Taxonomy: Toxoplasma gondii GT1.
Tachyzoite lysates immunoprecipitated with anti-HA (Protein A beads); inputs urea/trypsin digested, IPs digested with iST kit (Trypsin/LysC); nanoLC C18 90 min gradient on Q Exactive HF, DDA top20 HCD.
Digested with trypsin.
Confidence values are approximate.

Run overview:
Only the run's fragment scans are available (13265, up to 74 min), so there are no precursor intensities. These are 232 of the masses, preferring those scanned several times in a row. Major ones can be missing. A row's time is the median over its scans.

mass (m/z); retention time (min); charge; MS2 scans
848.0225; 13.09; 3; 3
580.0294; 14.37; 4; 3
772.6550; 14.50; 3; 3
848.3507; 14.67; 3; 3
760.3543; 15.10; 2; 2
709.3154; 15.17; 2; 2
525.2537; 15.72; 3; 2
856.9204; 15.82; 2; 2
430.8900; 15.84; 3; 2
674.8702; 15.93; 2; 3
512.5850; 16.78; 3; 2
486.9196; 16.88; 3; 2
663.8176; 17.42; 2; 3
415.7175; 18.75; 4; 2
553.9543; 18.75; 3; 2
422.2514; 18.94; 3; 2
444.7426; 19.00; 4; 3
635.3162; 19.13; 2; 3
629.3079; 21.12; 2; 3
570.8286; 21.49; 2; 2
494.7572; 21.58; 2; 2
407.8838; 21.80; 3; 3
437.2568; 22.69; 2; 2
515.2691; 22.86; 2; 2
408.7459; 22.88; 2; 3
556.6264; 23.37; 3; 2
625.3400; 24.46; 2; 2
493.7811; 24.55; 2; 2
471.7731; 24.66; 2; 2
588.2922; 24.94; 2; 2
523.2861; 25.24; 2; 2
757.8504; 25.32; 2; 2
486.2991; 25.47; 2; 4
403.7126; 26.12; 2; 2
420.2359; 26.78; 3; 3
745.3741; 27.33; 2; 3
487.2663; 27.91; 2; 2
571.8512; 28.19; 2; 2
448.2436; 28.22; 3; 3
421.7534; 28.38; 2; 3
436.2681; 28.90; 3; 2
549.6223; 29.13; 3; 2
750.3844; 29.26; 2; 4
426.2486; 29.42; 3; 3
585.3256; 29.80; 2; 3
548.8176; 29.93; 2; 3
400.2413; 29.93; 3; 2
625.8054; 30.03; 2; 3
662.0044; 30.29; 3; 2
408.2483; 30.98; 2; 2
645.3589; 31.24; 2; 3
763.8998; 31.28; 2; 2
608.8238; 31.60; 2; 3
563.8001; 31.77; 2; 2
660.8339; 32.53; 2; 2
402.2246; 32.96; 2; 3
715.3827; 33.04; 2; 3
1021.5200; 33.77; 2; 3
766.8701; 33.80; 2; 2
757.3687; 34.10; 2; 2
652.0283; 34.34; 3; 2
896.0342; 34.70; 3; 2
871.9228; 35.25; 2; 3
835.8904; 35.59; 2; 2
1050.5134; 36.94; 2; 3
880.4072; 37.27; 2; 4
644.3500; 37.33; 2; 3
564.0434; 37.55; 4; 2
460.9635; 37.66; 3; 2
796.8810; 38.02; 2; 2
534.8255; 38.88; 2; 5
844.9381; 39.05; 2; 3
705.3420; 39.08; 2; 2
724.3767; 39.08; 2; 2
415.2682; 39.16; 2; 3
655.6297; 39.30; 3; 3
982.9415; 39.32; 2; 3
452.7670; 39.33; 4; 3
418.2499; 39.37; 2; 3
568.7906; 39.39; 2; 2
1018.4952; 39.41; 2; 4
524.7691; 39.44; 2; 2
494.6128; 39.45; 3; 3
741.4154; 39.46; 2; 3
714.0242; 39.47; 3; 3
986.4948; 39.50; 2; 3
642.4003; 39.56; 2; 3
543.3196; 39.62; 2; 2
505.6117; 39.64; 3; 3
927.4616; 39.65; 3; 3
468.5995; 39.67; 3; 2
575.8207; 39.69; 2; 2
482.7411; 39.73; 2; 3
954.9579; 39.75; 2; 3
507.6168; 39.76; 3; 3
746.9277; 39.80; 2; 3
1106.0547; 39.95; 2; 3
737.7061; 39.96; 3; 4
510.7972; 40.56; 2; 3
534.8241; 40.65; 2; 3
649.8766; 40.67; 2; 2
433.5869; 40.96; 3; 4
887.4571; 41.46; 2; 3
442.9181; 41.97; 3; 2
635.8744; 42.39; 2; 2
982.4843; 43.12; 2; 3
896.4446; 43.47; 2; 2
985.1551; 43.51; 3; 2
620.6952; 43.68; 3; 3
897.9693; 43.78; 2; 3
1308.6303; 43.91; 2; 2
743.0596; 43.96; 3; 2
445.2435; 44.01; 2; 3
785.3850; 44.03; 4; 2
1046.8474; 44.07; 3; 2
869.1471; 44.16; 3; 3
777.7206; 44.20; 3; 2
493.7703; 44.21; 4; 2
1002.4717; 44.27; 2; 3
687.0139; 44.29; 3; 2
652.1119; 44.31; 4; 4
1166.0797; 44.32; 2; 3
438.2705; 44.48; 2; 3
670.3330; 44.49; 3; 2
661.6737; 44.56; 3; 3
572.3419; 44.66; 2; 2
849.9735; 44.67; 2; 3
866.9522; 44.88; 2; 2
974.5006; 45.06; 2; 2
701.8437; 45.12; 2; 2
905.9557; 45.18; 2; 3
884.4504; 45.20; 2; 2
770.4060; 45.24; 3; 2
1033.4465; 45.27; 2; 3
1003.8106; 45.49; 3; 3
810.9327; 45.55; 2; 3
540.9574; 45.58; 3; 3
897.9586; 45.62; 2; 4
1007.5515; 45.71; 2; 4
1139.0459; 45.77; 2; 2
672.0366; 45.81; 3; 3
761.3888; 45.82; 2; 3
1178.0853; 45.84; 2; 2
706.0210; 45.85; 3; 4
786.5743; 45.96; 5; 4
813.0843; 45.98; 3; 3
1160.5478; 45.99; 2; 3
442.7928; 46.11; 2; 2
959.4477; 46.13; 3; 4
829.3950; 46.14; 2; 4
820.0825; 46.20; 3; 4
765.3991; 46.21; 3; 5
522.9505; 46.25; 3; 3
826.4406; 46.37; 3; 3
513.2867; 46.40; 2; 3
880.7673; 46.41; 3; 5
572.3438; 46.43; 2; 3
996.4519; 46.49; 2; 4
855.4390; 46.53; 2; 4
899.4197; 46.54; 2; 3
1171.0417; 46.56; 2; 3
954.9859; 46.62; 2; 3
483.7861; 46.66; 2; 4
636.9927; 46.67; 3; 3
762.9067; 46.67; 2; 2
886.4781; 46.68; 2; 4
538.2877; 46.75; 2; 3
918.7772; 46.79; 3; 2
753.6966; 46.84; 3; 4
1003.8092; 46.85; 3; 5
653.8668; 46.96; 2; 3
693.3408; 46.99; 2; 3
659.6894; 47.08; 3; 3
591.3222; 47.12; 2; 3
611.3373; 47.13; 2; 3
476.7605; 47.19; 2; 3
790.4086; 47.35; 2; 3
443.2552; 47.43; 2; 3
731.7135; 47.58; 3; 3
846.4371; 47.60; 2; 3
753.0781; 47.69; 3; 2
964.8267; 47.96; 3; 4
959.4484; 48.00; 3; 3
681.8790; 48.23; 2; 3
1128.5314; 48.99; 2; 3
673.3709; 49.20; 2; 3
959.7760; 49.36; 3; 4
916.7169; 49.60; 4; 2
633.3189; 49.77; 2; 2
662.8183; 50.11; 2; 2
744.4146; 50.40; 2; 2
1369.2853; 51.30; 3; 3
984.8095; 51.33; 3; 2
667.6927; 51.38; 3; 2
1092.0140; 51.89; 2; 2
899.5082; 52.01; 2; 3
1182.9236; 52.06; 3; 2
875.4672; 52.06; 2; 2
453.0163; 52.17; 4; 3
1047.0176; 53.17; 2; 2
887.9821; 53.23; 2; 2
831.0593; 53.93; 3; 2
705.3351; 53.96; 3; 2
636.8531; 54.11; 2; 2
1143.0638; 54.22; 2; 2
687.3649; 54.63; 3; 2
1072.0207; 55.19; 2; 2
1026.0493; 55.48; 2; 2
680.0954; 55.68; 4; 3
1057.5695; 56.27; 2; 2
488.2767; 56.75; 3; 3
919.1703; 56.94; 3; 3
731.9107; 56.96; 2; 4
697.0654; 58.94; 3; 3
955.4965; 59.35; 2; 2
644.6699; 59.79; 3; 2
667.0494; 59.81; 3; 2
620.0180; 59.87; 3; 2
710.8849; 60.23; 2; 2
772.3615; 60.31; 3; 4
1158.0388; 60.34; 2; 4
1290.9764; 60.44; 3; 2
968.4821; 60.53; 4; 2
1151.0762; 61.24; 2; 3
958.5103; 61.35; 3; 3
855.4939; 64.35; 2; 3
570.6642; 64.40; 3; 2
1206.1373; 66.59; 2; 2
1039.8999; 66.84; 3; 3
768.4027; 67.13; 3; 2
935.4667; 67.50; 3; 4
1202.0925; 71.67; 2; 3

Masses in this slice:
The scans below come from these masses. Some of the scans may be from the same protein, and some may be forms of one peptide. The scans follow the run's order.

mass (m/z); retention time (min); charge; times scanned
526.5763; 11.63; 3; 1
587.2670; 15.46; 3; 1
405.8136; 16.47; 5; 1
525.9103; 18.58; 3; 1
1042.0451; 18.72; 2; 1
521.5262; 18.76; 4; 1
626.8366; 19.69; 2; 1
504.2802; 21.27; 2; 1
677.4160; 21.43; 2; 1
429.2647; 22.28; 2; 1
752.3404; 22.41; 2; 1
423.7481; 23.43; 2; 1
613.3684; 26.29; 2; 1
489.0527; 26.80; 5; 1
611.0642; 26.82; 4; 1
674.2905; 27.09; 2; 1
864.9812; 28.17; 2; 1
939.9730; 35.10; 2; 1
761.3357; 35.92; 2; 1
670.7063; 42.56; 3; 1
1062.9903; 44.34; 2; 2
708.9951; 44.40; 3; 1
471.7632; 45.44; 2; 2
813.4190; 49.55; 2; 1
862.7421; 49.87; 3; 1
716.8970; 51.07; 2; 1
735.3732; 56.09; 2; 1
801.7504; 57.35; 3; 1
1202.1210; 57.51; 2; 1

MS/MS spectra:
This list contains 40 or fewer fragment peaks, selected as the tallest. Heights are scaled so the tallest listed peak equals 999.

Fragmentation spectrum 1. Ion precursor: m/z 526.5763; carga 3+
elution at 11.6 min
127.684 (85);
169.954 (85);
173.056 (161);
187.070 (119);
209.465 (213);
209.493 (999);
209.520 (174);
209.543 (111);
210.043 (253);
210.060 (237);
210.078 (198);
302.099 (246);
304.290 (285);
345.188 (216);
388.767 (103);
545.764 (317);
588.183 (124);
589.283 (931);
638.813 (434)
Best hit: DGEVSGSAADSSSRPR
ID confidence: strong
Other candidates: none in contention
Protein: Serine/threonine-protein kinase ROP18 (ROP18, Q2PAY2)
Annotation:
173.056: b(2)+
187.070: internal-GE
302.099: b(3)+
345.188: y(6)++
545.764: y(11)++
589.283: y(12)++
638.813: y(13)++

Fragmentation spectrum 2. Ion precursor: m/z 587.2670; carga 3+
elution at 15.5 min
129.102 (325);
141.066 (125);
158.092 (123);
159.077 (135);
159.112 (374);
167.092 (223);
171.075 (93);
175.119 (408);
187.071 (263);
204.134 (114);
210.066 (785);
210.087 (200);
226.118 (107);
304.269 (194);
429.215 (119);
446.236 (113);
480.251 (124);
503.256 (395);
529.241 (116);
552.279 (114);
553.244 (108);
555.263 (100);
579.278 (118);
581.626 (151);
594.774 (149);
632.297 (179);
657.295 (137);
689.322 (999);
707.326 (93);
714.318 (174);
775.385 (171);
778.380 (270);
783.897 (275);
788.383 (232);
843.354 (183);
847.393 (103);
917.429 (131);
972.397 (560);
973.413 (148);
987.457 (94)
Best hit: GREEGQGEEVGEGAAER
ID confidence: very strong
Other candidates: none in contention
Protein: Uncharacterized protein (TGGT1_238410, S7VZR3)
Annotation:
158.092: y(1)-NH3+
159.077: internal-EG-CO
175.119: y(1)+
187.071: internal-EG
429.215: y(4)-NH3+
446.236: y(4)+
503.256: y(5)+
529.241: b(5)+
632.297: y(6)+
657.295: b(6)+
689.322: y(7)+
714.318: b(7)+
788.383: y(8)+
843.354: b(8)+
917.429: y(9)+
972.397: b(9)+

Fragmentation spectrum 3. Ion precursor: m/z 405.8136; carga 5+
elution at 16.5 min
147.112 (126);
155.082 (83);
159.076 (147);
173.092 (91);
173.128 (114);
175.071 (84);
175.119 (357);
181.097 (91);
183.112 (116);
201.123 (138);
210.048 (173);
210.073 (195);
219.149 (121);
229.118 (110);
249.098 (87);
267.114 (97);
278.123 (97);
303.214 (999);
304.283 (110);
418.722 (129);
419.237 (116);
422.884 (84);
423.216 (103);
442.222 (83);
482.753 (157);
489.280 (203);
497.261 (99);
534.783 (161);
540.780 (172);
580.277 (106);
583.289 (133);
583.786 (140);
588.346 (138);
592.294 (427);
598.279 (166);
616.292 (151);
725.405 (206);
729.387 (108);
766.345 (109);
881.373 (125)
Best hit: LDSKPTSLDSQQHVADKR
ID confidence: very strong
Other candidates: none in contention
Protein: Serine/threonine-protein kinase ROP18 (ROP18, Q2PAY2)
Annotation:
175.119: y(1)+
201.123: a(2)+
229.118: b(2)+
303.214: y(2)+
418.722: y(7)-NH3++
482.753: y(8)-NH3++
489.280: y(4)+
534.783: y(9)++
583.289: y(10)-H2O++
583.786: y(10)-NH3++
588.346: y(5)+
592.294: y(10)++
725.405: y(6)+

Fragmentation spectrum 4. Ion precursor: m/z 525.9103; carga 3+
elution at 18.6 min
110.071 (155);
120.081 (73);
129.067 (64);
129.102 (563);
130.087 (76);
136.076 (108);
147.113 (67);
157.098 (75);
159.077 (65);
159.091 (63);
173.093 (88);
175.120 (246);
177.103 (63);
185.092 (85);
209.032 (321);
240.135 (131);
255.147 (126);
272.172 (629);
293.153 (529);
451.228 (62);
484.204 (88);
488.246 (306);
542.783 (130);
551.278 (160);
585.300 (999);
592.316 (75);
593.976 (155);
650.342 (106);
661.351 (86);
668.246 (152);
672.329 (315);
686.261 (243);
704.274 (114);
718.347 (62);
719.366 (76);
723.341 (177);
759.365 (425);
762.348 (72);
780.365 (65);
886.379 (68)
Best hit: EKEDDSLSSPSEPR
ID confidence: very strong
Other candidates: none in contention
Protein: DNA-directed RNA polymerase II RPB9 (TGGT1_202690, S7UVK2)
Annotation:
175.120: y(1)+
185.092: b(3)-H2O++
240.135: b(2)-H2O+
255.147: y(2)-NH3+
272.172: y(2)+
293.153: y(5)++
484.204: b(4)-H2O+
488.246: y(4)+
585.300: y(5)+
672.329: y(6)+
686.261: b(6)-H2O+
704.274: b(6)+
759.365: y(7)+
886.379: b(8)-H2O+

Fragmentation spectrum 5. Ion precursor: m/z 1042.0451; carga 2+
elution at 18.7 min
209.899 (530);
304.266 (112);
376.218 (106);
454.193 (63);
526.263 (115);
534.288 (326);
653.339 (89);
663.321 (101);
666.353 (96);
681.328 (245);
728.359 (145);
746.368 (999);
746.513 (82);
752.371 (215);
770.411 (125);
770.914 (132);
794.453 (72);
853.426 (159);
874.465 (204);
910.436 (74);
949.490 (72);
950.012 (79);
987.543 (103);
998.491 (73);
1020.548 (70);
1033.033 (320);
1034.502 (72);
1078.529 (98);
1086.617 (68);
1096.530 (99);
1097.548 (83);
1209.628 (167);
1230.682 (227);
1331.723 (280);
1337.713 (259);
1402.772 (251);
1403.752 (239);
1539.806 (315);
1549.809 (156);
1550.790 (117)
Best hit: GQSATVHATGSVLKPDGTTQK
ID confidence: very strong
Other candidates: none in contention
Protein: peptidylprolyl isomerase (TGGT1_228360, S7UXV4)
Annotation:
376.218: y(3)+
526.263: b(6)-H2O+
534.288: y(5)+
653.339: a(7)+
663.321: b(7)-H2O+
666.353: y(13)++
681.328: b(7)+
728.359: y(7)-H2O+
746.368: y(7)+
752.371: b(8)+
770.411: y(15)++
770.914: y(15)++ iso1
853.426: b(9)+
874.465: y(8)+
910.436: b(10)+
949.490: y(19)++
987.543: y(9)+
1033.033: prec-H2O++
1078.529: b(12)-H2O+
1086.617: y(10)+
1096.530: b(12)+
1209.628: b(13)+
1230.682: y(12)+
1331.723: y(13)+
1337.713: b(14)+
1402.772: y(14)+
1539.806: y(15)+
1549.809: b(16)+

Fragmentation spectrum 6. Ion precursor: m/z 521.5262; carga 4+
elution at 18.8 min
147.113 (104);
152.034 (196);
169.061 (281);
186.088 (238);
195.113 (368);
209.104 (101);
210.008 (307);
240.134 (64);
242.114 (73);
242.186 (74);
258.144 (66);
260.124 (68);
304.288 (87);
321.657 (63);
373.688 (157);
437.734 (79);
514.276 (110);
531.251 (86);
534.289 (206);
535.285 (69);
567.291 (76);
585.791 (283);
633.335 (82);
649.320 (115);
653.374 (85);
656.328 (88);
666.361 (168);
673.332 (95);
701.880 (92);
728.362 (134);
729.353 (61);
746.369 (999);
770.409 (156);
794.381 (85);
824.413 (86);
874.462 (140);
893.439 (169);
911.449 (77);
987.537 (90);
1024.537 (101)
Same neutral mass as scan 5, in a different charge state and at about the same time. Recurring here: that scan's y(5)+, y(7)+, y(8)+, y(9)+, y(13)++ and y(15)++.
Best hit: GQSATVHATGSVLKPDGTTQK
ID confidence: very strong
Other candidates: none in contention
Protein: peptidylprolyl isomerase (TGGT1_228360, S7UXV4)
Annotation:
147.113: y(1)+
169.061: b(2)-NH3+
186.088: b(2)+
209.104: internal-HA
242.114: internal-SAT-H2O
242.186: internal-LK
258.144: y(2)-NH3+
260.124: internal-SAT
373.688: y(7)++
437.734: y(8)++
534.289: y(5)+
633.335: y(19)+++
649.320: y(6)+
666.361: y(13)++
701.880: y(14)++
728.362: y(7)-H2O+
746.369: y(7)+
770.409: y(15)++
874.462: y(8)+
987.537: y(9)+

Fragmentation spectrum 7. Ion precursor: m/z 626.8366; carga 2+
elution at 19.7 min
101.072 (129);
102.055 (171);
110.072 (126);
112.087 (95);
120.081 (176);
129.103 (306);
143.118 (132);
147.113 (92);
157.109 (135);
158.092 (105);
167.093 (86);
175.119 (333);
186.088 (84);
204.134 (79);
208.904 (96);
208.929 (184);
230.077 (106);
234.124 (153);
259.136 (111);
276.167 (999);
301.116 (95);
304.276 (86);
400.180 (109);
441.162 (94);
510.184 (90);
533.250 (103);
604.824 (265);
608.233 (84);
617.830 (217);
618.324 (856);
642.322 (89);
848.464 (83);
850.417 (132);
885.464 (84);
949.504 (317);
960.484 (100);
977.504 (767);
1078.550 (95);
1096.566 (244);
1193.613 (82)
Best hit: RFVSVTTGETR
ID confidence: very strong
Other candidates: none in contention
Protein: Serine/threonine-protein kinase ROP18 (ROP18, Q2PAY2)
Annotation:
102.055: imm(E)
112.087: imm(R-NH3)
120.081: imm(F)
157.109: y(1)-H2O+
158.092: y(1)-NH3+
175.119: y(1)+
276.167: y(2)+
617.830: prec-H2O++
618.324: prec-NH3++
848.464: b(8)+
949.504: y(9)+
960.484: b(9)-NH3+
977.504: b(9)+
1078.550: b(10)+
1096.566: y(10)+

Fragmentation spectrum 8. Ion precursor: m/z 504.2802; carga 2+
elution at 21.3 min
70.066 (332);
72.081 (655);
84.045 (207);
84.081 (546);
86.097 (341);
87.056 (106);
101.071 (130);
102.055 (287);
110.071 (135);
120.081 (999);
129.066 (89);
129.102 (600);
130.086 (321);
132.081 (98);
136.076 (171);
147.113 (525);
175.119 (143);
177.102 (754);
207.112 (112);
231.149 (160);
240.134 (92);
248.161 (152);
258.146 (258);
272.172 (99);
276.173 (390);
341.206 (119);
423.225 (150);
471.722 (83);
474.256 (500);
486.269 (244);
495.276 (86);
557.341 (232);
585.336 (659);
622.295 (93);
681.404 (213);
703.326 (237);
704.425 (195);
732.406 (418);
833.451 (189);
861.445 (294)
Best hit: RSELVFEK
ID confidence: strong
Other candidates: none in contention
Protein: Serine/threonine-protein kinase ROP18 (ROP18, Q2PAY2)
Annotation:
72.081: imm(V)
84.045: imm(E-H2O)
84.081: imm(K-NH3)
86.097: imm(L/I)
102.055: imm(E)
120.081: imm(F)
129.102: y(1)-H2O+
130.086: y(1)-NH3+
147.113: y(1)+
258.146: y(2)-H2O+
423.225: y(3)+
486.269: b(4)+
495.276: prec-H2O++
557.341: a(5)+
585.336: b(5)+
732.406: b(6)+
833.451: a(7)+
861.445: b(7)+

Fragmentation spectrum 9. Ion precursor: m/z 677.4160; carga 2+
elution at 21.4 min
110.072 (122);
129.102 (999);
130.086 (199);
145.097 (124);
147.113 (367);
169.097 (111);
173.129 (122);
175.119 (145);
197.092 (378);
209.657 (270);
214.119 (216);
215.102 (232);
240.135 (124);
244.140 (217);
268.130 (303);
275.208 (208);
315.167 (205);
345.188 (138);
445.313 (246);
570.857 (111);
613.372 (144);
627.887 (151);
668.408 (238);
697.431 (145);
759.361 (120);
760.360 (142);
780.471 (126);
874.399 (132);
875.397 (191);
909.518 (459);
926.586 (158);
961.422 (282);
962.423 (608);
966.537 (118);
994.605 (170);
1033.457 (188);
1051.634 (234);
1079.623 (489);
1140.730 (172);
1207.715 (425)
Best hit: VNTLIRPDGLKK
ID confidence: very strong
Other candidates: none in contention
Protein: Ribosomal protein RPL23A (TGGT1_238010, S7W653)
Annotation:
129.102: y(1)-H2O+
130.086: y(1)-NH3+
147.113: y(1)+
197.092: b(2)-NH3+
214.119: b(2)+
275.208: y(2)+
315.167: b(3)+
445.313: y(4)+
570.857: y(10)++
627.887: y(11)++
668.408: prec-H2O++
697.431: b(6)+
909.518: b(8)+
926.586: y(8)+
966.537: b(9)+
1051.634: a(10)+
1079.623: b(10)+
1207.715: b(11)+

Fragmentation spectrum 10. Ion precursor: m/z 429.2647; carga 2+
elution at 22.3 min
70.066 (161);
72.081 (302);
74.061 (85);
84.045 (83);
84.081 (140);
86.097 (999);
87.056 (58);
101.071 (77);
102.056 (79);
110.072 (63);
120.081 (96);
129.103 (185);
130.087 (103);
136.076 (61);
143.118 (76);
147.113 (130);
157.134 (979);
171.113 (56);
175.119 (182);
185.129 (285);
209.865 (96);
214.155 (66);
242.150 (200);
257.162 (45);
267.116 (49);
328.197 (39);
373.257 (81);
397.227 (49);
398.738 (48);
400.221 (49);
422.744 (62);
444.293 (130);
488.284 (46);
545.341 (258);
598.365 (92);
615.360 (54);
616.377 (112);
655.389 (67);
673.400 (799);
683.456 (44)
Best hit: ALGATAVVR
ID confidence: very strong
Other candidates: none in contention
Protein: CCT-theta (TGGT1_287500, S7UPG8)
Annotation:
72.081: imm(V)
74.061: imm(T)
86.097: imm(L/I)
143.118: internal-LG-CO
157.134: a(2)+
171.113: internal-LG
175.119: y(1)+
185.129: b(2)+
214.155: a(3)+
242.150: b(3)+
257.162: y(2)-NH3+
328.197: y(7)-H2O++
373.257: y(3)+
444.293: y(4)+
545.341: y(5)+
598.365: y(6)-H2O+
616.377: y(6)+
655.389: y(7)-H2O+
673.400: y(7)+

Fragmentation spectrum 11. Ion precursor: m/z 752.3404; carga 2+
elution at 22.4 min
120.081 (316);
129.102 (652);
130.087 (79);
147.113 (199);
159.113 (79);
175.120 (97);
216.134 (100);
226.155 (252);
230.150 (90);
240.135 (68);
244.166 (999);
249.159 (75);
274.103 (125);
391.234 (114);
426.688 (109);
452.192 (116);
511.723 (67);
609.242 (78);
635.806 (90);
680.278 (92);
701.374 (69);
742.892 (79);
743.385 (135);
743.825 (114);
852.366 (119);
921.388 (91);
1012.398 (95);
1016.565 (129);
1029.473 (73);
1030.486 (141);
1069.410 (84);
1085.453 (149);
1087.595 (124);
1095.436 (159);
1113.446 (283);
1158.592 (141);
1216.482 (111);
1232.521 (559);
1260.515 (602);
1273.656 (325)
Best hit: RC(+57.02)YEAATC(+57.02)TFPK
ID confidence: very strong
Other candidates: none in contention
Protein: Ribosomal protein RPL23A (TGGT1_238010, S7W653)
Annotation:
120.081: imm(F)
129.102: y(1)-H2O+
130.087: y(1)-NH3+
147.113: y(1)+
226.155: y(2)-H2O+
244.166: y(2)+
391.234: y(3)+
426.688: b(7)++
609.242: b(4)+
680.278: b(5)+
743.825: prec-NH3++
852.366: b(7)+
1012.398: b(8)+
1085.453: a(9)+
1095.436: b(9)-H2O+
1113.446: b(9)+
1232.521: a(10)+
1260.515: b(10)+

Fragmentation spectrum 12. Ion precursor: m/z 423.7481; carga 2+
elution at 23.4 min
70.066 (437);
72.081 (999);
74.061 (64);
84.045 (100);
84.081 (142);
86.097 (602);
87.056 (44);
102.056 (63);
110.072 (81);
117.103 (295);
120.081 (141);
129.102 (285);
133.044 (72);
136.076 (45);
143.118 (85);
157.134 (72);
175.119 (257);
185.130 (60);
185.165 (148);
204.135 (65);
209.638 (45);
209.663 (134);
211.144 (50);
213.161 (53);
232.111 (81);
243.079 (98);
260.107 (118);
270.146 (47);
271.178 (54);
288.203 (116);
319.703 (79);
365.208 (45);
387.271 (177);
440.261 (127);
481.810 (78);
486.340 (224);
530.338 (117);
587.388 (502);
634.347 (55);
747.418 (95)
Best hit: VC(+57.02)TVVLR
ID confidence: very strong
Other candidates: none in contention
Protein: CCT-theta (TGGT1_287500, S7UPG8)
Annotation:
72.081: imm(V)
74.061: imm(T)
86.097: imm(L/I)
133.044: imm(C(cam))
175.119: y(1)+
185.165: internal-VL-CO
213.161: internal-VL
232.111: a(2)+
260.107: b(2)+
271.178: y(2)-NH3+
288.203: y(2)+
365.208: y(6)-H2O++
387.271: y(3)+
486.340: y(4)+
587.388: y(5)+
747.418: y(6)+

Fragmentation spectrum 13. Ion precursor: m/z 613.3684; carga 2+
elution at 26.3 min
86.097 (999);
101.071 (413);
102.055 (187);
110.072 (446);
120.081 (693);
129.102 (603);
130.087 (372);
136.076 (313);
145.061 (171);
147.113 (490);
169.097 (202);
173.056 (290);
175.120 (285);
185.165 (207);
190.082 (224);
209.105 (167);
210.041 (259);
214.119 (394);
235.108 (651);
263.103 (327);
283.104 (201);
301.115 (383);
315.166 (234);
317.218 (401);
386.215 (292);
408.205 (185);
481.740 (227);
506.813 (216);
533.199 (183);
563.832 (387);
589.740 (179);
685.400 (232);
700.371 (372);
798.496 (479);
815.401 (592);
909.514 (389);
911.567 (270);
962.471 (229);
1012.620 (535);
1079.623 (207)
Relative to scan 9, this peptide measures about 128.10 Da lighter. The peaks in common include scan 9's b(2)+, b(3)+, b(8)+, b(10)+ and y(1)+. Shifted by that mass, divided by the ion's charge: scan 9's y(4)+ to 317.218 (y(3)+ here), y(10)++ to 506.813 (y(9)++ here), y(11)++ to 563.832 (y(10)++ here).
Best hit: VNTLIRPDGLK
ID confidence: very strong
Other candidates: none in contention
Protein: Ribosomal protein RPL23A (TGGT1_238010, S7W653)
Annotation:
86.097: imm(L/I)
129.102: y(1)-H2O+
130.087: y(1)-NH3+
145.061: internal-DG-CO
147.113: y(1)+
173.056: internal-DG
214.119: b(2)+
315.166: b(3)+
317.218: y(3)+
506.813: y(9)++
563.832: y(10)++
685.400: y(6)+
909.514: b(8)+
911.567: y(8)+
1012.620: y(9)+
1079.623: b(10)+

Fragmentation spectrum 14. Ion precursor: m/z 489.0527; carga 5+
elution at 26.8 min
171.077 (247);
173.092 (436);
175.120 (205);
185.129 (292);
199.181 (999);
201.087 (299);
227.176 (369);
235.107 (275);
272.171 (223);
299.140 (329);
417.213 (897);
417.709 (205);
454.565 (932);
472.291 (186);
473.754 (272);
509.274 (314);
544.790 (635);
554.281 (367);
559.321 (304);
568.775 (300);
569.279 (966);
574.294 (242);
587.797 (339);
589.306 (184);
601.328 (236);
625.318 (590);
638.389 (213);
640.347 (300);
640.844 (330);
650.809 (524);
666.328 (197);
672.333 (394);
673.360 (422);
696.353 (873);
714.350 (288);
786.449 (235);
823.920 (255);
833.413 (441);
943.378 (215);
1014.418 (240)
Best hit: LLAESSGHSGTEALAALHAAHGQGR
ID confidence: very strong
Other candidates: none in contention
Protein: CCT-theta (TGGT1_287500, S7UPG8)
Annotation:
173.092: internal-AE-CO
175.120: y(1)+
185.129: internal-LA
199.181: a(2)+
201.087: internal-AE
227.176: b(2)+
473.754: y(9)++
509.274: y(10)++
544.790: y(11)++
554.281: y(5)+
625.318: y(6)+
672.333: y(21)+++
696.353: y(7)+
823.920: y(17)++
833.413: y(8)+

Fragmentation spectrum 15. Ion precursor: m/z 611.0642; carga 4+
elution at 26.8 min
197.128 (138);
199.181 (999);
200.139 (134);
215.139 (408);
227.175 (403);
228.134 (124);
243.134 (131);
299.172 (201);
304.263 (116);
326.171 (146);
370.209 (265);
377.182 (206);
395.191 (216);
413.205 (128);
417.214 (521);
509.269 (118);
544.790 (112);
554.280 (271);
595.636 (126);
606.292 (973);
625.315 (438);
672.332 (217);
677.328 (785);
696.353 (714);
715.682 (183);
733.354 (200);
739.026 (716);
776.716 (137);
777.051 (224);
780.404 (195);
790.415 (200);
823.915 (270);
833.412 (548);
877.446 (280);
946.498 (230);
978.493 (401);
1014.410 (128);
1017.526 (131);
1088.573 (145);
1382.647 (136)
The same neutral mass as scan 14, in a different charge state and at about the same time. The peaks in common include that scan's y(5)+, y(6)+, y(7)+, y(8)+, y(10)++, y(11)++, y(17)++ and y(21)+++.
Best hit: LLAESSGHSGTEALAALHAAHGQGR
ID confidence: very strong
Other candidates: none in contention
Protein: CCT-theta (TGGT1_287500, S7UPG8)
Annotation:
199.181: a(2)+
227.175: b(2)+
417.214: y(4)+
509.269: y(10)++
544.790: y(11)++
554.280: y(5)+
625.315: y(6)+
672.332: y(21)+++
677.328: b(14)++
696.353: y(7)+
739.026: y(23)+++
776.716: y(24)+++
777.051: y(24)+++ iso1
780.404: y(16)++
823.915: y(17)++
833.412: y(8)+
946.498: y(9)+
1017.526: y(10)+
1088.573: y(11)+

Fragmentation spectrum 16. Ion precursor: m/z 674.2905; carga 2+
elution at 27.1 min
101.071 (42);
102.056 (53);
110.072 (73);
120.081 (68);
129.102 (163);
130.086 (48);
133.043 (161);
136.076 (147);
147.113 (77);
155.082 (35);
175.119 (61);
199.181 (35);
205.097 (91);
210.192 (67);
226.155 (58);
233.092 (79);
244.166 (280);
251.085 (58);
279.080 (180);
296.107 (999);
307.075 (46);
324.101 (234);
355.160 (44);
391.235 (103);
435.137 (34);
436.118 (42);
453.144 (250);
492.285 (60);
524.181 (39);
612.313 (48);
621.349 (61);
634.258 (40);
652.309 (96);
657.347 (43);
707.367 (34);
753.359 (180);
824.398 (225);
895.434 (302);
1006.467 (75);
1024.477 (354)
Relative to scan 11, this peptide measures about 156.10 Da lighter. Recurring here: that scan's y(1)+, y(2)+ and y(3)+. Shifted by that mass: that scan's b(4)+ to 453.144 (b(3)+ here), b(5)+ to 524.181 (b(4)+ here).
Best hit: C(+57.02)YEAATC(+57.02)TFPK
ID confidence: very strong
Other candidates: none in contention
Protein: Ribosomal protein RPL23A (TGGT1_238010, S7W653)
Annotation:
102.056: imm(E)
120.081: imm(F)
129.102: y(1)-H2O+
130.086: y(1)-NH3+
133.043: a(1)+
136.076: imm(Y)
147.113: y(1)+
226.155: y(2)-H2O+
244.166: y(2)+
296.107: a(2)+
324.101: b(2)+
391.235: y(3)+
435.137: b(3)-H2O+
453.144: b(3)+
492.285: y(4)+
524.181: b(4)+
652.309: y(5)+
753.359: y(6)+
824.398: y(7)+
895.434: y(8)+
1006.467: y(9)-H2O+
1024.477: y(9)+

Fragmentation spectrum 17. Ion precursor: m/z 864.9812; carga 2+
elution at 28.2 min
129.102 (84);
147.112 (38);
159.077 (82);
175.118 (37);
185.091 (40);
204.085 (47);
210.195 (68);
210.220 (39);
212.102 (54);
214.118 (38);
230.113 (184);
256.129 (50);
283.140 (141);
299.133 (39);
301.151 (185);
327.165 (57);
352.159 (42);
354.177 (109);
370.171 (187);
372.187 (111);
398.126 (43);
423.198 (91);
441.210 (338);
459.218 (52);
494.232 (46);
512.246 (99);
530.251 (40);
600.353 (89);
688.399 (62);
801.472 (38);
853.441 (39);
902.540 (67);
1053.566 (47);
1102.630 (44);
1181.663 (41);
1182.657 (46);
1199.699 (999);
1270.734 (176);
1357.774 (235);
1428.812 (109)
Best hit: SAAAASAPSLTINAVEKK
ID confidence: very strong
Other candidates: none in contention
Protein: CCT-theta (TGGT1_287500, S7UPG8)
Annotation:
129.102: y(1)-H2O+
147.112: y(1)+
159.077: b(2)+
185.091: internal-PS
212.102: b(3)-H2O+
214.118: internal-AAA
230.113: b(3)+
256.129: internal-SAP
283.140: b(4)-H2O+
301.151: b(4)+
327.165: internal-ASAP
354.177: b(5)-H2O+
372.187: b(5)+
441.210: b(6)-H2O+
459.218: b(6)+
512.246: b(7)-H2O+
530.251: b(7)+
600.353: y(11)++
688.399: y(6)+
801.472: y(7)+
902.540: y(8)+
1102.630: y(10)+
1182.657: y(11)-NH3+
1199.699: y(11)+
1270.734: y(12)+
1357.774: y(13)+
1428.812: y(14)+

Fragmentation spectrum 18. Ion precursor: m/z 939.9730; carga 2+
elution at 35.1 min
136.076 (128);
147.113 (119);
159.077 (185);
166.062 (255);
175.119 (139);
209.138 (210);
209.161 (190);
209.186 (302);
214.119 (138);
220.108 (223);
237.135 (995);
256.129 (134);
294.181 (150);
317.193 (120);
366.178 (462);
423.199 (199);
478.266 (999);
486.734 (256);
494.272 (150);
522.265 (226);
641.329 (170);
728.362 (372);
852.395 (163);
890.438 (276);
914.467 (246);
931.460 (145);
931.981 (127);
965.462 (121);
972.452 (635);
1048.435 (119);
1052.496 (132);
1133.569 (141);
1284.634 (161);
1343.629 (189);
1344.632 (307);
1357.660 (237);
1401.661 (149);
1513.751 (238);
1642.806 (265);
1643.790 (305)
Best hit: VHEGVNTDISVSYPSFK
ID confidence: very strong
Other candidates: none in contention
Protein: CCT-theta (TGGT1_287500, S7UPG8)
Annotation:
136.076: imm(Y)
147.113: y(1)+
209.138: a(2)+
214.119: internal-VN
237.135: b(2)+
294.181: y(2)+
366.178: b(3)+
423.199: b(4)+
478.266: y(4)+
494.272: a(5)+
522.265: b(5)+
641.329: y(5)+
728.362: y(6)+
852.395: b(8)+
890.438: y(16)++
914.467: y(8)+
931.460: prec-NH3++
965.462: b(9)+
1052.496: b(10)+
1133.569: b(11)-H2O+
1357.660: y(12)+
1401.661: b(13)+
1513.751: y(14)+
1642.806: y(15)+

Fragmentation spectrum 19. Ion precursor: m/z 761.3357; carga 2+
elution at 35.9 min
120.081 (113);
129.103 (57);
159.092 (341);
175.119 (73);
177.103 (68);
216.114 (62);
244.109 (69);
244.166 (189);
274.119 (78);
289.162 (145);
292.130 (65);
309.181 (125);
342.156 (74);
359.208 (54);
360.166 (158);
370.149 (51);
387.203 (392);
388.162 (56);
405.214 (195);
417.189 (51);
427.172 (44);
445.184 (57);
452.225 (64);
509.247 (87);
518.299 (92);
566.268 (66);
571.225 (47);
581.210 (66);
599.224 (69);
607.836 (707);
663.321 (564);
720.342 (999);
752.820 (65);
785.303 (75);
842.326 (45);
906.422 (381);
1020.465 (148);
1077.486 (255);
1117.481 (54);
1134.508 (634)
Best hit: GSGWGGNWGPGGYGGR
ID confidence: very strong
Other candidates: none in contention
Protein: RNA recognition motif-containing protein (TGGT1_264610, A0A125YIU3)
Annotation:
159.092: imm(W)
175.119: y(1)+
216.114: internal-GW-CO
244.109: internal-GW
289.162: y(3)+
360.166: a(4)+
370.149: b(4)-H2O+
388.162: b(4)+
417.189: a(5)+
427.172: b(5)-H2O+
445.184: b(5)+
452.225: y(4)+
509.247: y(5)+
566.268: y(6)+
599.224: b(7)-NH3+
663.321: y(7)+
720.342: y(8)+
752.820: prec-NH3++
785.303: b(8)-NH3+
842.326: b(9)-NH3+
906.422: y(9)+
1020.465: y(10)+
1077.486: y(11)+
1117.481: y(12)-NH3+
1134.508: y(12)+

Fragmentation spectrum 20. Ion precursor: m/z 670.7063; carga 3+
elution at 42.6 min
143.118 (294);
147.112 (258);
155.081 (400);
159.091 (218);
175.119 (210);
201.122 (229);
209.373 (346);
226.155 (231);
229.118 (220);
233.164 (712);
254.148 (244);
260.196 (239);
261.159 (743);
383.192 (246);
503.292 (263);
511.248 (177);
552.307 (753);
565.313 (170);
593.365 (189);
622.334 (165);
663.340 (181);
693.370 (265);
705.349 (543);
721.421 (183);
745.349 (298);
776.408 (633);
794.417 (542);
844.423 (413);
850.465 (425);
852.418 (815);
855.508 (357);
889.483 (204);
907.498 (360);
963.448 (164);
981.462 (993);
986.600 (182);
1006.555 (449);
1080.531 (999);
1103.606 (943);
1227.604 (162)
Best hit: KFAAFGATLPGVEQYAVLK
ID confidence: very strong
Other candidates: none in contention
Protein: CCT-theta (TGGT1_287500, S7UPG8)
Annotation:
147.112: y(1)+
254.148: internal-PGV
260.196: y(2)+
383.192: internal-PGVE
511.248: internal-PGVEQ
552.307: y(10)++
565.313: b(5)+
593.365: y(5)+
622.334: b(6)+
693.370: b(7)+
721.421: y(6)+
776.408: b(8)-H2O+
794.417: b(8)+
850.465: y(7)+
889.483: b(9)-H2O+
907.498: b(9)+
1006.555: y(9)+
1103.606: y(10)+
Apparently also in the isolation window: IFVEFSDLSGAR, charge 2, m/z 670.84; its peaks: y(1)+ 175.119, b(2)+ 261.159, y(5)+ 503.292, y(7)+ 705.349, y(8)+ 852.418, y(9)+ 981.462, y(10)+ 1080.531, y(11)+ 1227.604

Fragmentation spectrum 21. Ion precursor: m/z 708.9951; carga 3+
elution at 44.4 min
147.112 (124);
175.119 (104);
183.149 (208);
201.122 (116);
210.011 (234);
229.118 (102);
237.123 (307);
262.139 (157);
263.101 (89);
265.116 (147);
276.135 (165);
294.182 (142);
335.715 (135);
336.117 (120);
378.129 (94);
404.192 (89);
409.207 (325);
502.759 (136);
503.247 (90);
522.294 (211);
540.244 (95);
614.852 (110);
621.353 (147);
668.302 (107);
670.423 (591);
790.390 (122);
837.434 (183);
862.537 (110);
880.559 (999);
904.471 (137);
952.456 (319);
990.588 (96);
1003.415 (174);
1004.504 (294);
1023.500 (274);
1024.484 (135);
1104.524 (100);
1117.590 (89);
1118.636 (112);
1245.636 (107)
Best hit: TYFQQYGDVADSEVLFDK
ID confidence: very strong
Other candidates: none in contention
Protein: RNA recognition motif-containing protein (TGGT1_264610, A0A125YIU3)
Annotation:
147.112: y(1)+
237.123: a(2)+
262.139: y(2)+
265.116: b(2)+
336.117: internal-YGD
404.192: internal-FQQ
409.207: y(3)+
503.247: y(9)-H2O++
522.294: y(4)+
540.244: b(4)+
621.353: y(5)+
668.302: b(5)+
837.434: y(7)+
952.456: y(8)+
1003.415: b(8)+
1023.500: y(9)+

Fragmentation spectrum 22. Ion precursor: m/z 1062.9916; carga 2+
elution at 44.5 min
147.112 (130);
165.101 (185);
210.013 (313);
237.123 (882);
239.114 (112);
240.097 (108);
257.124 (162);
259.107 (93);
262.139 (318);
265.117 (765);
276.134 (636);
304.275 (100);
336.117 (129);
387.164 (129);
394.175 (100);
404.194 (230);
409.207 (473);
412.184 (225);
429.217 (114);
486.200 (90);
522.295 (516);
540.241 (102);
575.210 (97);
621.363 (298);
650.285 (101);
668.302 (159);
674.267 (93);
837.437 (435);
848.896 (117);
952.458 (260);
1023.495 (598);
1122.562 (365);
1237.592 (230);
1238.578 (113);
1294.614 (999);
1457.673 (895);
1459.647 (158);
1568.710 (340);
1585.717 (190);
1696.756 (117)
Same neutral mass as scan 21, at another charge and at about the same time. Recurring here: scan 21's y(1)+, y(2)+, y(3)+, y(4)+, y(5)+, y(7)+, y(8)+ and y(9)+.
Best hit: TYFQQYGDVADSEVLFDK
ID confidence: very strong
Other candidates: none in contention
Protein: RNA recognition motif-containing protein (TGGT1_264610, A0A125YIU3)
Annotation:
147.112: y(1)+
237.123: a(2)+
257.124: internal-QQ
262.139: y(2)+
265.117: b(2)+
276.134: internal-FQ
336.117: internal-YGD
394.175: b(3)-H2O+
404.194: internal-FQQ
409.207: y(3)+
412.184: b(3)+
522.295: y(4)+
540.241: b(4)+
621.363: y(5)+
650.285: b(5)-H2O+
668.302: b(5)+
837.437: y(7)+
952.458: y(8)+
1023.495: y(9)+
1122.562: y(10)+
1237.592: y(11)+
1294.614: y(12)+
1457.673: y(13)+
1568.710: y(14)-NH3+
1696.756: y(15)-NH3+

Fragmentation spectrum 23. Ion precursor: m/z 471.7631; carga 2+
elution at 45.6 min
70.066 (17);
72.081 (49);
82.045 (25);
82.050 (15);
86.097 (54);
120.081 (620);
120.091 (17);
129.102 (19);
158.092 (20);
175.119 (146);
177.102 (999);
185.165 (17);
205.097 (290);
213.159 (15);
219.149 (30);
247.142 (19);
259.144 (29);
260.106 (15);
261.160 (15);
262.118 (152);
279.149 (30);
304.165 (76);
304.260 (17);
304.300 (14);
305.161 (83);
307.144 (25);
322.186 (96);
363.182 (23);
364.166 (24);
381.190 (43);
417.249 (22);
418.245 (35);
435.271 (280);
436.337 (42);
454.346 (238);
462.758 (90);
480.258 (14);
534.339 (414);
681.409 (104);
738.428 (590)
Best hit: GFGFVIFR
ID confidence: very strong
Other candidates: none in contention
Protein: RNA recognition motif-containing protein (TGGT1_264610, A0A125YIU3)
Annotation:
72.081: imm(V)
86.097: imm(L/I)
120.081: imm(F)
158.092: y(1)-NH3+
175.119: y(1)+
177.102: a(2)+
185.165: internal-VI-CO
205.097: b(2)+
213.159: internal-VI
219.149: internal-FV-CO
247.142: internal-FV
261.160: internal-IF
262.118: b(3)+
304.165: internal-GFV
305.161: y(2)-NH3+
322.186: y(2)+
417.249: internal-GFVI
418.245: y(3)-NH3+
435.271: y(3)+
462.758: prec-H2O++
534.339: y(4)+
681.409: y(5)+
738.428: y(6)+

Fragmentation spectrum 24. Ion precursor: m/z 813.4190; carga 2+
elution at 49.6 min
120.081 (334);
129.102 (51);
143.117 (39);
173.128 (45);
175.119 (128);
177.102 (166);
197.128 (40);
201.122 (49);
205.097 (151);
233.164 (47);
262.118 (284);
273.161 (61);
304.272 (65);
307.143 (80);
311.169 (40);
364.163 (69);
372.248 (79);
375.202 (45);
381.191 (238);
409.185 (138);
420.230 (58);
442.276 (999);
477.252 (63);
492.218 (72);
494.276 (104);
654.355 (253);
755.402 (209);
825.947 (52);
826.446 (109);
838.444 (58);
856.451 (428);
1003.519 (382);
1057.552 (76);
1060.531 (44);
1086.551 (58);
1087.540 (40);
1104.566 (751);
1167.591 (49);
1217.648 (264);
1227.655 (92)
Best hit: GFGFITFTTPDPVAR
ID confidence: very strong
Other candidates: none in contention
Protein: RNA recognition motif-containing protein (TGGT1_264610, A0A125YIU3)
Annotation:
120.081: imm(F)
175.119: y(1)+
177.102: a(2)+
197.128: internal-PV
205.097: b(2)+
262.118: b(3)+
381.191: a(4)+
409.185: b(4)+
442.276: y(4)+
654.355: y(6)+
755.402: y(7)+
838.444: y(8)-H2O+
856.451: y(8)+
1003.519: y(9)+
1086.551: y(10)-H2O+
1087.540: y(10)-NH3+
1104.566: y(10)+
1217.648: y(11)+

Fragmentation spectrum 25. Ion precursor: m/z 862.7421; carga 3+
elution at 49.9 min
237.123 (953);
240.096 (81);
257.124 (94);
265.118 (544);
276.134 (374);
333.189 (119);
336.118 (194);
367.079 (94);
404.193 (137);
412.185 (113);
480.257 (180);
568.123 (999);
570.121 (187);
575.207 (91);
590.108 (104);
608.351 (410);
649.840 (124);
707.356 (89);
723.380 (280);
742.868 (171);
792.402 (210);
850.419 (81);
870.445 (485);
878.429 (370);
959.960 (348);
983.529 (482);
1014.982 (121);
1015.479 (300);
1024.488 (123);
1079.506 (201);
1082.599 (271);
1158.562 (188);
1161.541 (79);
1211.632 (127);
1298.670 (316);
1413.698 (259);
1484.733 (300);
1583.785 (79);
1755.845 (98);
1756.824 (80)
Relative to scan 22, the neutral mass is about 461.24 Da heavier. Shared peaks include scan 22's b(2)+ and b(3)+. Shifted by that mass: that scan's y(1)+ to 608.351 (y(5)+ here), y(2)+ to 723.380 (y(6)+ here), y(3)+ to 870.445 (y(7)+ here), y(4)+ to 983.529 (y(8)+ here), y(5)+ to 1082.599 (y(9)+ here).
Best hit: TYFQQYGDVADSEVLFDKFTGR
ID confidence: very strong
Other candidates: none in contention
Protein: RNA recognition motif-containing protein (TGGT1_264610, A0A125YIU3)
Annotation:
237.123: a(2)+
257.124: internal-QQ
265.118: b(2)+
276.134: internal-FQ
333.189: y(3)+
336.118: internal-YGD
404.193: internal-FQQ
412.185: b(3)+
480.257: y(4)+
608.351: y(5)+
649.840: y(11)++
707.356: y(12)++
723.380: y(6)+
742.868: y(13)++
792.402: y(14)++
870.445: y(7)+
878.429: y(16)++
959.960: y(17)++
983.529: y(8)+
1014.982: y(18)-H2O++
1015.479: y(18)-NH3++
1079.506: y(19)-NH3++
1082.599: y(9)+
1161.541: y(20)++
1211.632: y(10)+
1298.670: y(11)+
1413.698: y(12)+
1484.733: y(13)+
1583.785: y(14)+
1755.845: y(16)+

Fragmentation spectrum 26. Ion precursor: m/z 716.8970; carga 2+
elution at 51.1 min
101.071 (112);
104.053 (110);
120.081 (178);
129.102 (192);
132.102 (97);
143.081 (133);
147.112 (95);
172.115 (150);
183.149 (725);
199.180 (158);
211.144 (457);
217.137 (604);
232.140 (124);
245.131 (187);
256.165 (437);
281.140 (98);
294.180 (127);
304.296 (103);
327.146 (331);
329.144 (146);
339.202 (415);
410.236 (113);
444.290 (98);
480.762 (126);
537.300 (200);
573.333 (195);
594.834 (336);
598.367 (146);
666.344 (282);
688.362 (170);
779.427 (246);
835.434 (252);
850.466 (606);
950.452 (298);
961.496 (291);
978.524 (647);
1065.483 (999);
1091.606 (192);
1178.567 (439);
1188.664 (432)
Best hit: MLPLQALETAAFK
ID confidence: very strong
Other candidates: none in contention
Protein: Serine/threonine-protein kinase ROP18 (ROP18, Q2PAY2)
Annotation:
101.071: imm(Q)
104.053: imm(M)
120.081: imm(F)
129.102: y(1)-H2O+
147.112: y(1)+
183.149: internal-LP-CO
211.144: internal-LP
217.137: a(2)+
245.131: b(2)+
294.180: y(2)+
339.202: internal-PLQ
410.236: internal-PLQA
480.762: y(9)-H2O++
537.300: y(5)+
594.834: y(11)++
666.344: y(6)+
779.427: y(7)+
850.466: y(8)+
961.496: y(9)-NH3+
978.524: y(9)+
1091.606: y(10)+
1188.664: y(11)+
Apparently also in the isolation window: AALLDDFDEIVGR, charge 2, m/z 717.36; its peaks: b(2)+ 143.081, y(2)+ 232.140, b(3)+ 256.165, y(4)+ 444.290, y(5)+ 573.333, y(6)+ 688.362, y(7)+ 835.434, y(8)+ 950.452, y(9)+ 1065.483, y(10)+ 1178.567

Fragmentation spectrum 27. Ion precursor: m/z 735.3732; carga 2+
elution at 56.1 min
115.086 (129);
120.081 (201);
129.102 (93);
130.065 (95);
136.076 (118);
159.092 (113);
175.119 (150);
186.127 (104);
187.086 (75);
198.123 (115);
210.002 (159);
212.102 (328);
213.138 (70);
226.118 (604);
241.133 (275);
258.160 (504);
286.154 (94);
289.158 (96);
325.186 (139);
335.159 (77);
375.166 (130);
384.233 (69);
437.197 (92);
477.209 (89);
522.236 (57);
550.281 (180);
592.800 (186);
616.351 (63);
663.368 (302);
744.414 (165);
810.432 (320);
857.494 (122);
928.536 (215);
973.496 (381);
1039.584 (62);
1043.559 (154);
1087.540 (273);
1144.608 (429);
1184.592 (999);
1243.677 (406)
Best hit: WVPNYFLLMMR
ID confidence: very strong
Other candidates: none in contention
Protein: Serine/threonine-protein kinase ROP18 (ROP18, Q2PAY2)
Annotation:
120.081: imm(F)
136.076: imm(Y)
159.092: imm(W)
175.119: y(1)+
212.102: internal-PN
258.160: a(2)+
286.154: b(2)+
375.166: internal-PNY
437.197: y(3)+
522.236: internal-PNYF
550.281: y(4)+
592.800: y(9)++
663.368: y(5)+
810.432: y(6)+
973.496: y(7)+
1087.540: y(8)+
1184.592: y(9)+

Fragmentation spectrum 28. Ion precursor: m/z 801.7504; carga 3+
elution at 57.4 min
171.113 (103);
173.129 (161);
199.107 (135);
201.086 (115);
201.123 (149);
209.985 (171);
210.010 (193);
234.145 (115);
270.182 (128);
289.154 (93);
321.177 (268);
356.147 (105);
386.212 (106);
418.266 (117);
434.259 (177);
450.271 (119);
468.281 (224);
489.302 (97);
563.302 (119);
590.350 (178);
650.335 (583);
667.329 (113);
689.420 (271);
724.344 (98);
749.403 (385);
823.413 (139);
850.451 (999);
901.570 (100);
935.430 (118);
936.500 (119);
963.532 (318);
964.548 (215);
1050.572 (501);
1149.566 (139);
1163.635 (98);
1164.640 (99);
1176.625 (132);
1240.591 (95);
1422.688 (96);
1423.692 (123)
Best hit: LGVPTPEELGSC(+57.02)LSITVSEISSK
ID confidence: very strong
Other candidates: none in contention
Protein: CCT-theta (TGGT1_287500, S7UPG8)
Annotation:
171.113: b(2)+
173.129: internal-LS-CO
199.107: internal-PT
201.123: internal-LS
234.145: y(2)+
270.182: b(3)+
321.177: y(3)+
356.147: internal-PEE
434.259: y(4)+
450.271: b(5)-H2O+
468.281: b(5)+
563.302: y(5)+
650.335: y(6)+
667.329: internal-PTPEEL
749.403: y(7)+
823.413: b(8)+
850.451: y(8)+
936.500: b(9)+
963.532: y(9)+
1050.572: y(10)+
1163.635: y(11)+
1164.640: y(11)+ iso1
1240.591: b(12)+
1422.688: b(14)-H2O+
1423.692: b(14)-H2O+ iso1

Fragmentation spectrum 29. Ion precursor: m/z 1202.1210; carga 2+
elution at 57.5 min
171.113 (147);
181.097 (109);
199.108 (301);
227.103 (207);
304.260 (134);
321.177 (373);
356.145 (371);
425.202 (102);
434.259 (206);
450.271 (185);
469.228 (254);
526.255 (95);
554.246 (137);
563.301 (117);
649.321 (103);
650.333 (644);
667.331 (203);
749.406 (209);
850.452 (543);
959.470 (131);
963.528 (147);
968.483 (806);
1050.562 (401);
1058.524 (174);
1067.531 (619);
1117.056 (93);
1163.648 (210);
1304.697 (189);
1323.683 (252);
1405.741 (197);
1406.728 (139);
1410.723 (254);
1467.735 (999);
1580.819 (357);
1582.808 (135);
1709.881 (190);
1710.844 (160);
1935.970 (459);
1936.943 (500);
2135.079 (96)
Same neutral mass as scan 28, at another charge and at about the same time. The peaks in common include scan 28's y(4)+, y(5)+, y(6)+, y(7)+, y(8)+, y(9)+, y(10)+ and y(11)+.
Best hit: LGVPTPEELGSC(+57.02)LSITVSEISSK
ID confidence: very strong
Other candidates: none in contention
Protein: CCT-theta (TGGT1_287500, S7UPG8)
Annotation:
171.113: b(2)+
181.097: internal-PT-H2O
199.108: internal-PT
227.103: internal-PE
321.177: y(3)+
356.145: internal-PEE
425.202: internal-PTPE
434.259: y(4)+
450.271: b(5)-H2O+
469.228: internal-PEEL
554.246: internal-PTPEE
563.301: y(5)+
650.333: y(6)+
667.331: internal-PTPEEL
749.406: y(7)+
850.452: y(8)+
959.470: y(18)-H2O++
963.528: y(9)+
968.483: y(18)++
1050.562: y(10)+
1058.524: y(20)-H2O++
1067.531: y(20)++
1117.056: y(21)++
1163.648: y(11)+
1323.683: y(12)+
1410.723: y(13)+
1467.735: y(14)+
1580.819: y(15)+
1709.881: y(16)+
1935.970: y(18)+

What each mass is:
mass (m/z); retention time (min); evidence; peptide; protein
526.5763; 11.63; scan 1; DGEVSGSAADSSSRPR; ROP18
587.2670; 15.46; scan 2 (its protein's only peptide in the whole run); GREEGQGEEVGEGAAER; Uncharacterized protein (S7VZR3) (rests on one peptide)
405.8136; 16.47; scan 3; LDSKPTSLDSQQHVADKR; ROP18
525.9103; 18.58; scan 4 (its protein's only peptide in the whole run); EKEDDSLSSPSEPR; DNA-directed RNA polymerase II RPB9 (S7UVK2) (rests on one peptide)
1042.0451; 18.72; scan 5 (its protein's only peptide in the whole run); GQSATVHATGSVLKPDGTTQK; peptidylprolyl isomerase (S7UXV4) (rests on one peptide)
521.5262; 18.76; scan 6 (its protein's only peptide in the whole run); GQSATVHATGSVLKPDGTTQK; peptidylprolyl isomerase (S7UXV4) (rests on one peptide)
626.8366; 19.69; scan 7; RFVSVTTGETR; ROP18
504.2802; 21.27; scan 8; RSELVFEK; ROP18
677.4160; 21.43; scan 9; VNTLIRPDGLKK; Ribosomal protein RPL23A (S7W653)
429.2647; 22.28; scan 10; ALGATAVVR; CCT-theta (S7UPG8)
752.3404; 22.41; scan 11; RC(+57.02)YEAATC(+57.02)TFPK; Ribosomal protein RPL23A (S7W653)
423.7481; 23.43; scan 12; VC(+57.02)TVVLR; CCT-theta (S7UPG8)
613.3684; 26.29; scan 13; VNTLIRPDGLK; Ribosomal protein RPL23A (S7W653)
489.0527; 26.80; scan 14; LLAESSGHSGTEALAALHAAHGQGR; CCT-theta (S7UPG8)
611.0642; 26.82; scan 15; LLAESSGHSGTEALAALHAAHGQGR; CCT-theta (S7UPG8)
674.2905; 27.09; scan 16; C(+57.02)YEAATC(+57.02)TFPK; Ribosomal protein RPL23A (S7W653)
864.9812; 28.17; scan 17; SAAAASAPSLTINAVEKK; CCT-theta (S7UPG8)
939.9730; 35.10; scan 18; VHEGVNTDISVSYPSFK; CCT-theta (S7UPG8)
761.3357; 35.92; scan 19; GSGWGGNWGPGGYGGR; RNA recognition motif-containing protein (A0A125YIU3)
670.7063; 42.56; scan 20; KFAAFGATLPGVEQYAVLK; CCT-theta (S7UPG8)
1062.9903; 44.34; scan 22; TYFQQYGDVADSEVLFDK; RNA recognition motif-containing protein (A0A125YIU3)
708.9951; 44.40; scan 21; TYFQQYGDVADSEVLFDK; RNA recognition motif-containing protein (A0A125YIU3)
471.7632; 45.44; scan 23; GFGFVIFR; RNA recognition motif-containing protein (A0A125YIU3)
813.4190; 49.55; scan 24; GFGFITFTTPDPVAR; RNA recognition motif-containing protein (A0A125YIU3)
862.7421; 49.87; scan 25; TYFQQYGDVADSEVLFDKFTGR; RNA recognition motif-containing protein (A0A125YIU3)
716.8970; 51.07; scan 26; MLPLQALETAAFK; ROP18
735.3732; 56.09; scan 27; WVPNYFLLMMR; ROP18
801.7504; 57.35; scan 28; LGVPTPEELGSC(+57.02)LSITVSEISSK; CCT-theta (S7UPG8)
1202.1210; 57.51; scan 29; LGVPTPEELGSC(+57.02)LSITVSEISSK; CCT-theta (S7UPG8)

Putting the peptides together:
- Scans 1, 3, 7, 8, 26 and 27: 6 peptides of Serine/threonine-protein kinase ROP18 (ROP18, Q2PAY2). These scans cover residues 55-72, 129-144, 186-193, 240-250, 348-358 and 520-532 of its 554 residues.
- Scans 9, 11, 13 and 16: 4 peptides of Ribosomal protein RPL23A (TGGT1_238010, S7W653). These scans cover residues 67-78 and 135-146 of its 167 residues.
- Scans 10, 12, 14, 15, 17, 18, 20, 28 and 29: 7 peptides of CCT-theta (TGGT1_287500, S7UPG8). These scans cover residues 327-358, 370-376, 420-438 and 449-508 of its 556 residues.
- Scans 19, 21, 22, 23, 24 and 25: 5 peptides of RNA recognition motif-containing protein (TGGT1_264610, A0A125YIU3). These scans cover residues 141-162, 165-179, 258-265 and 299-314 of its 430 residues.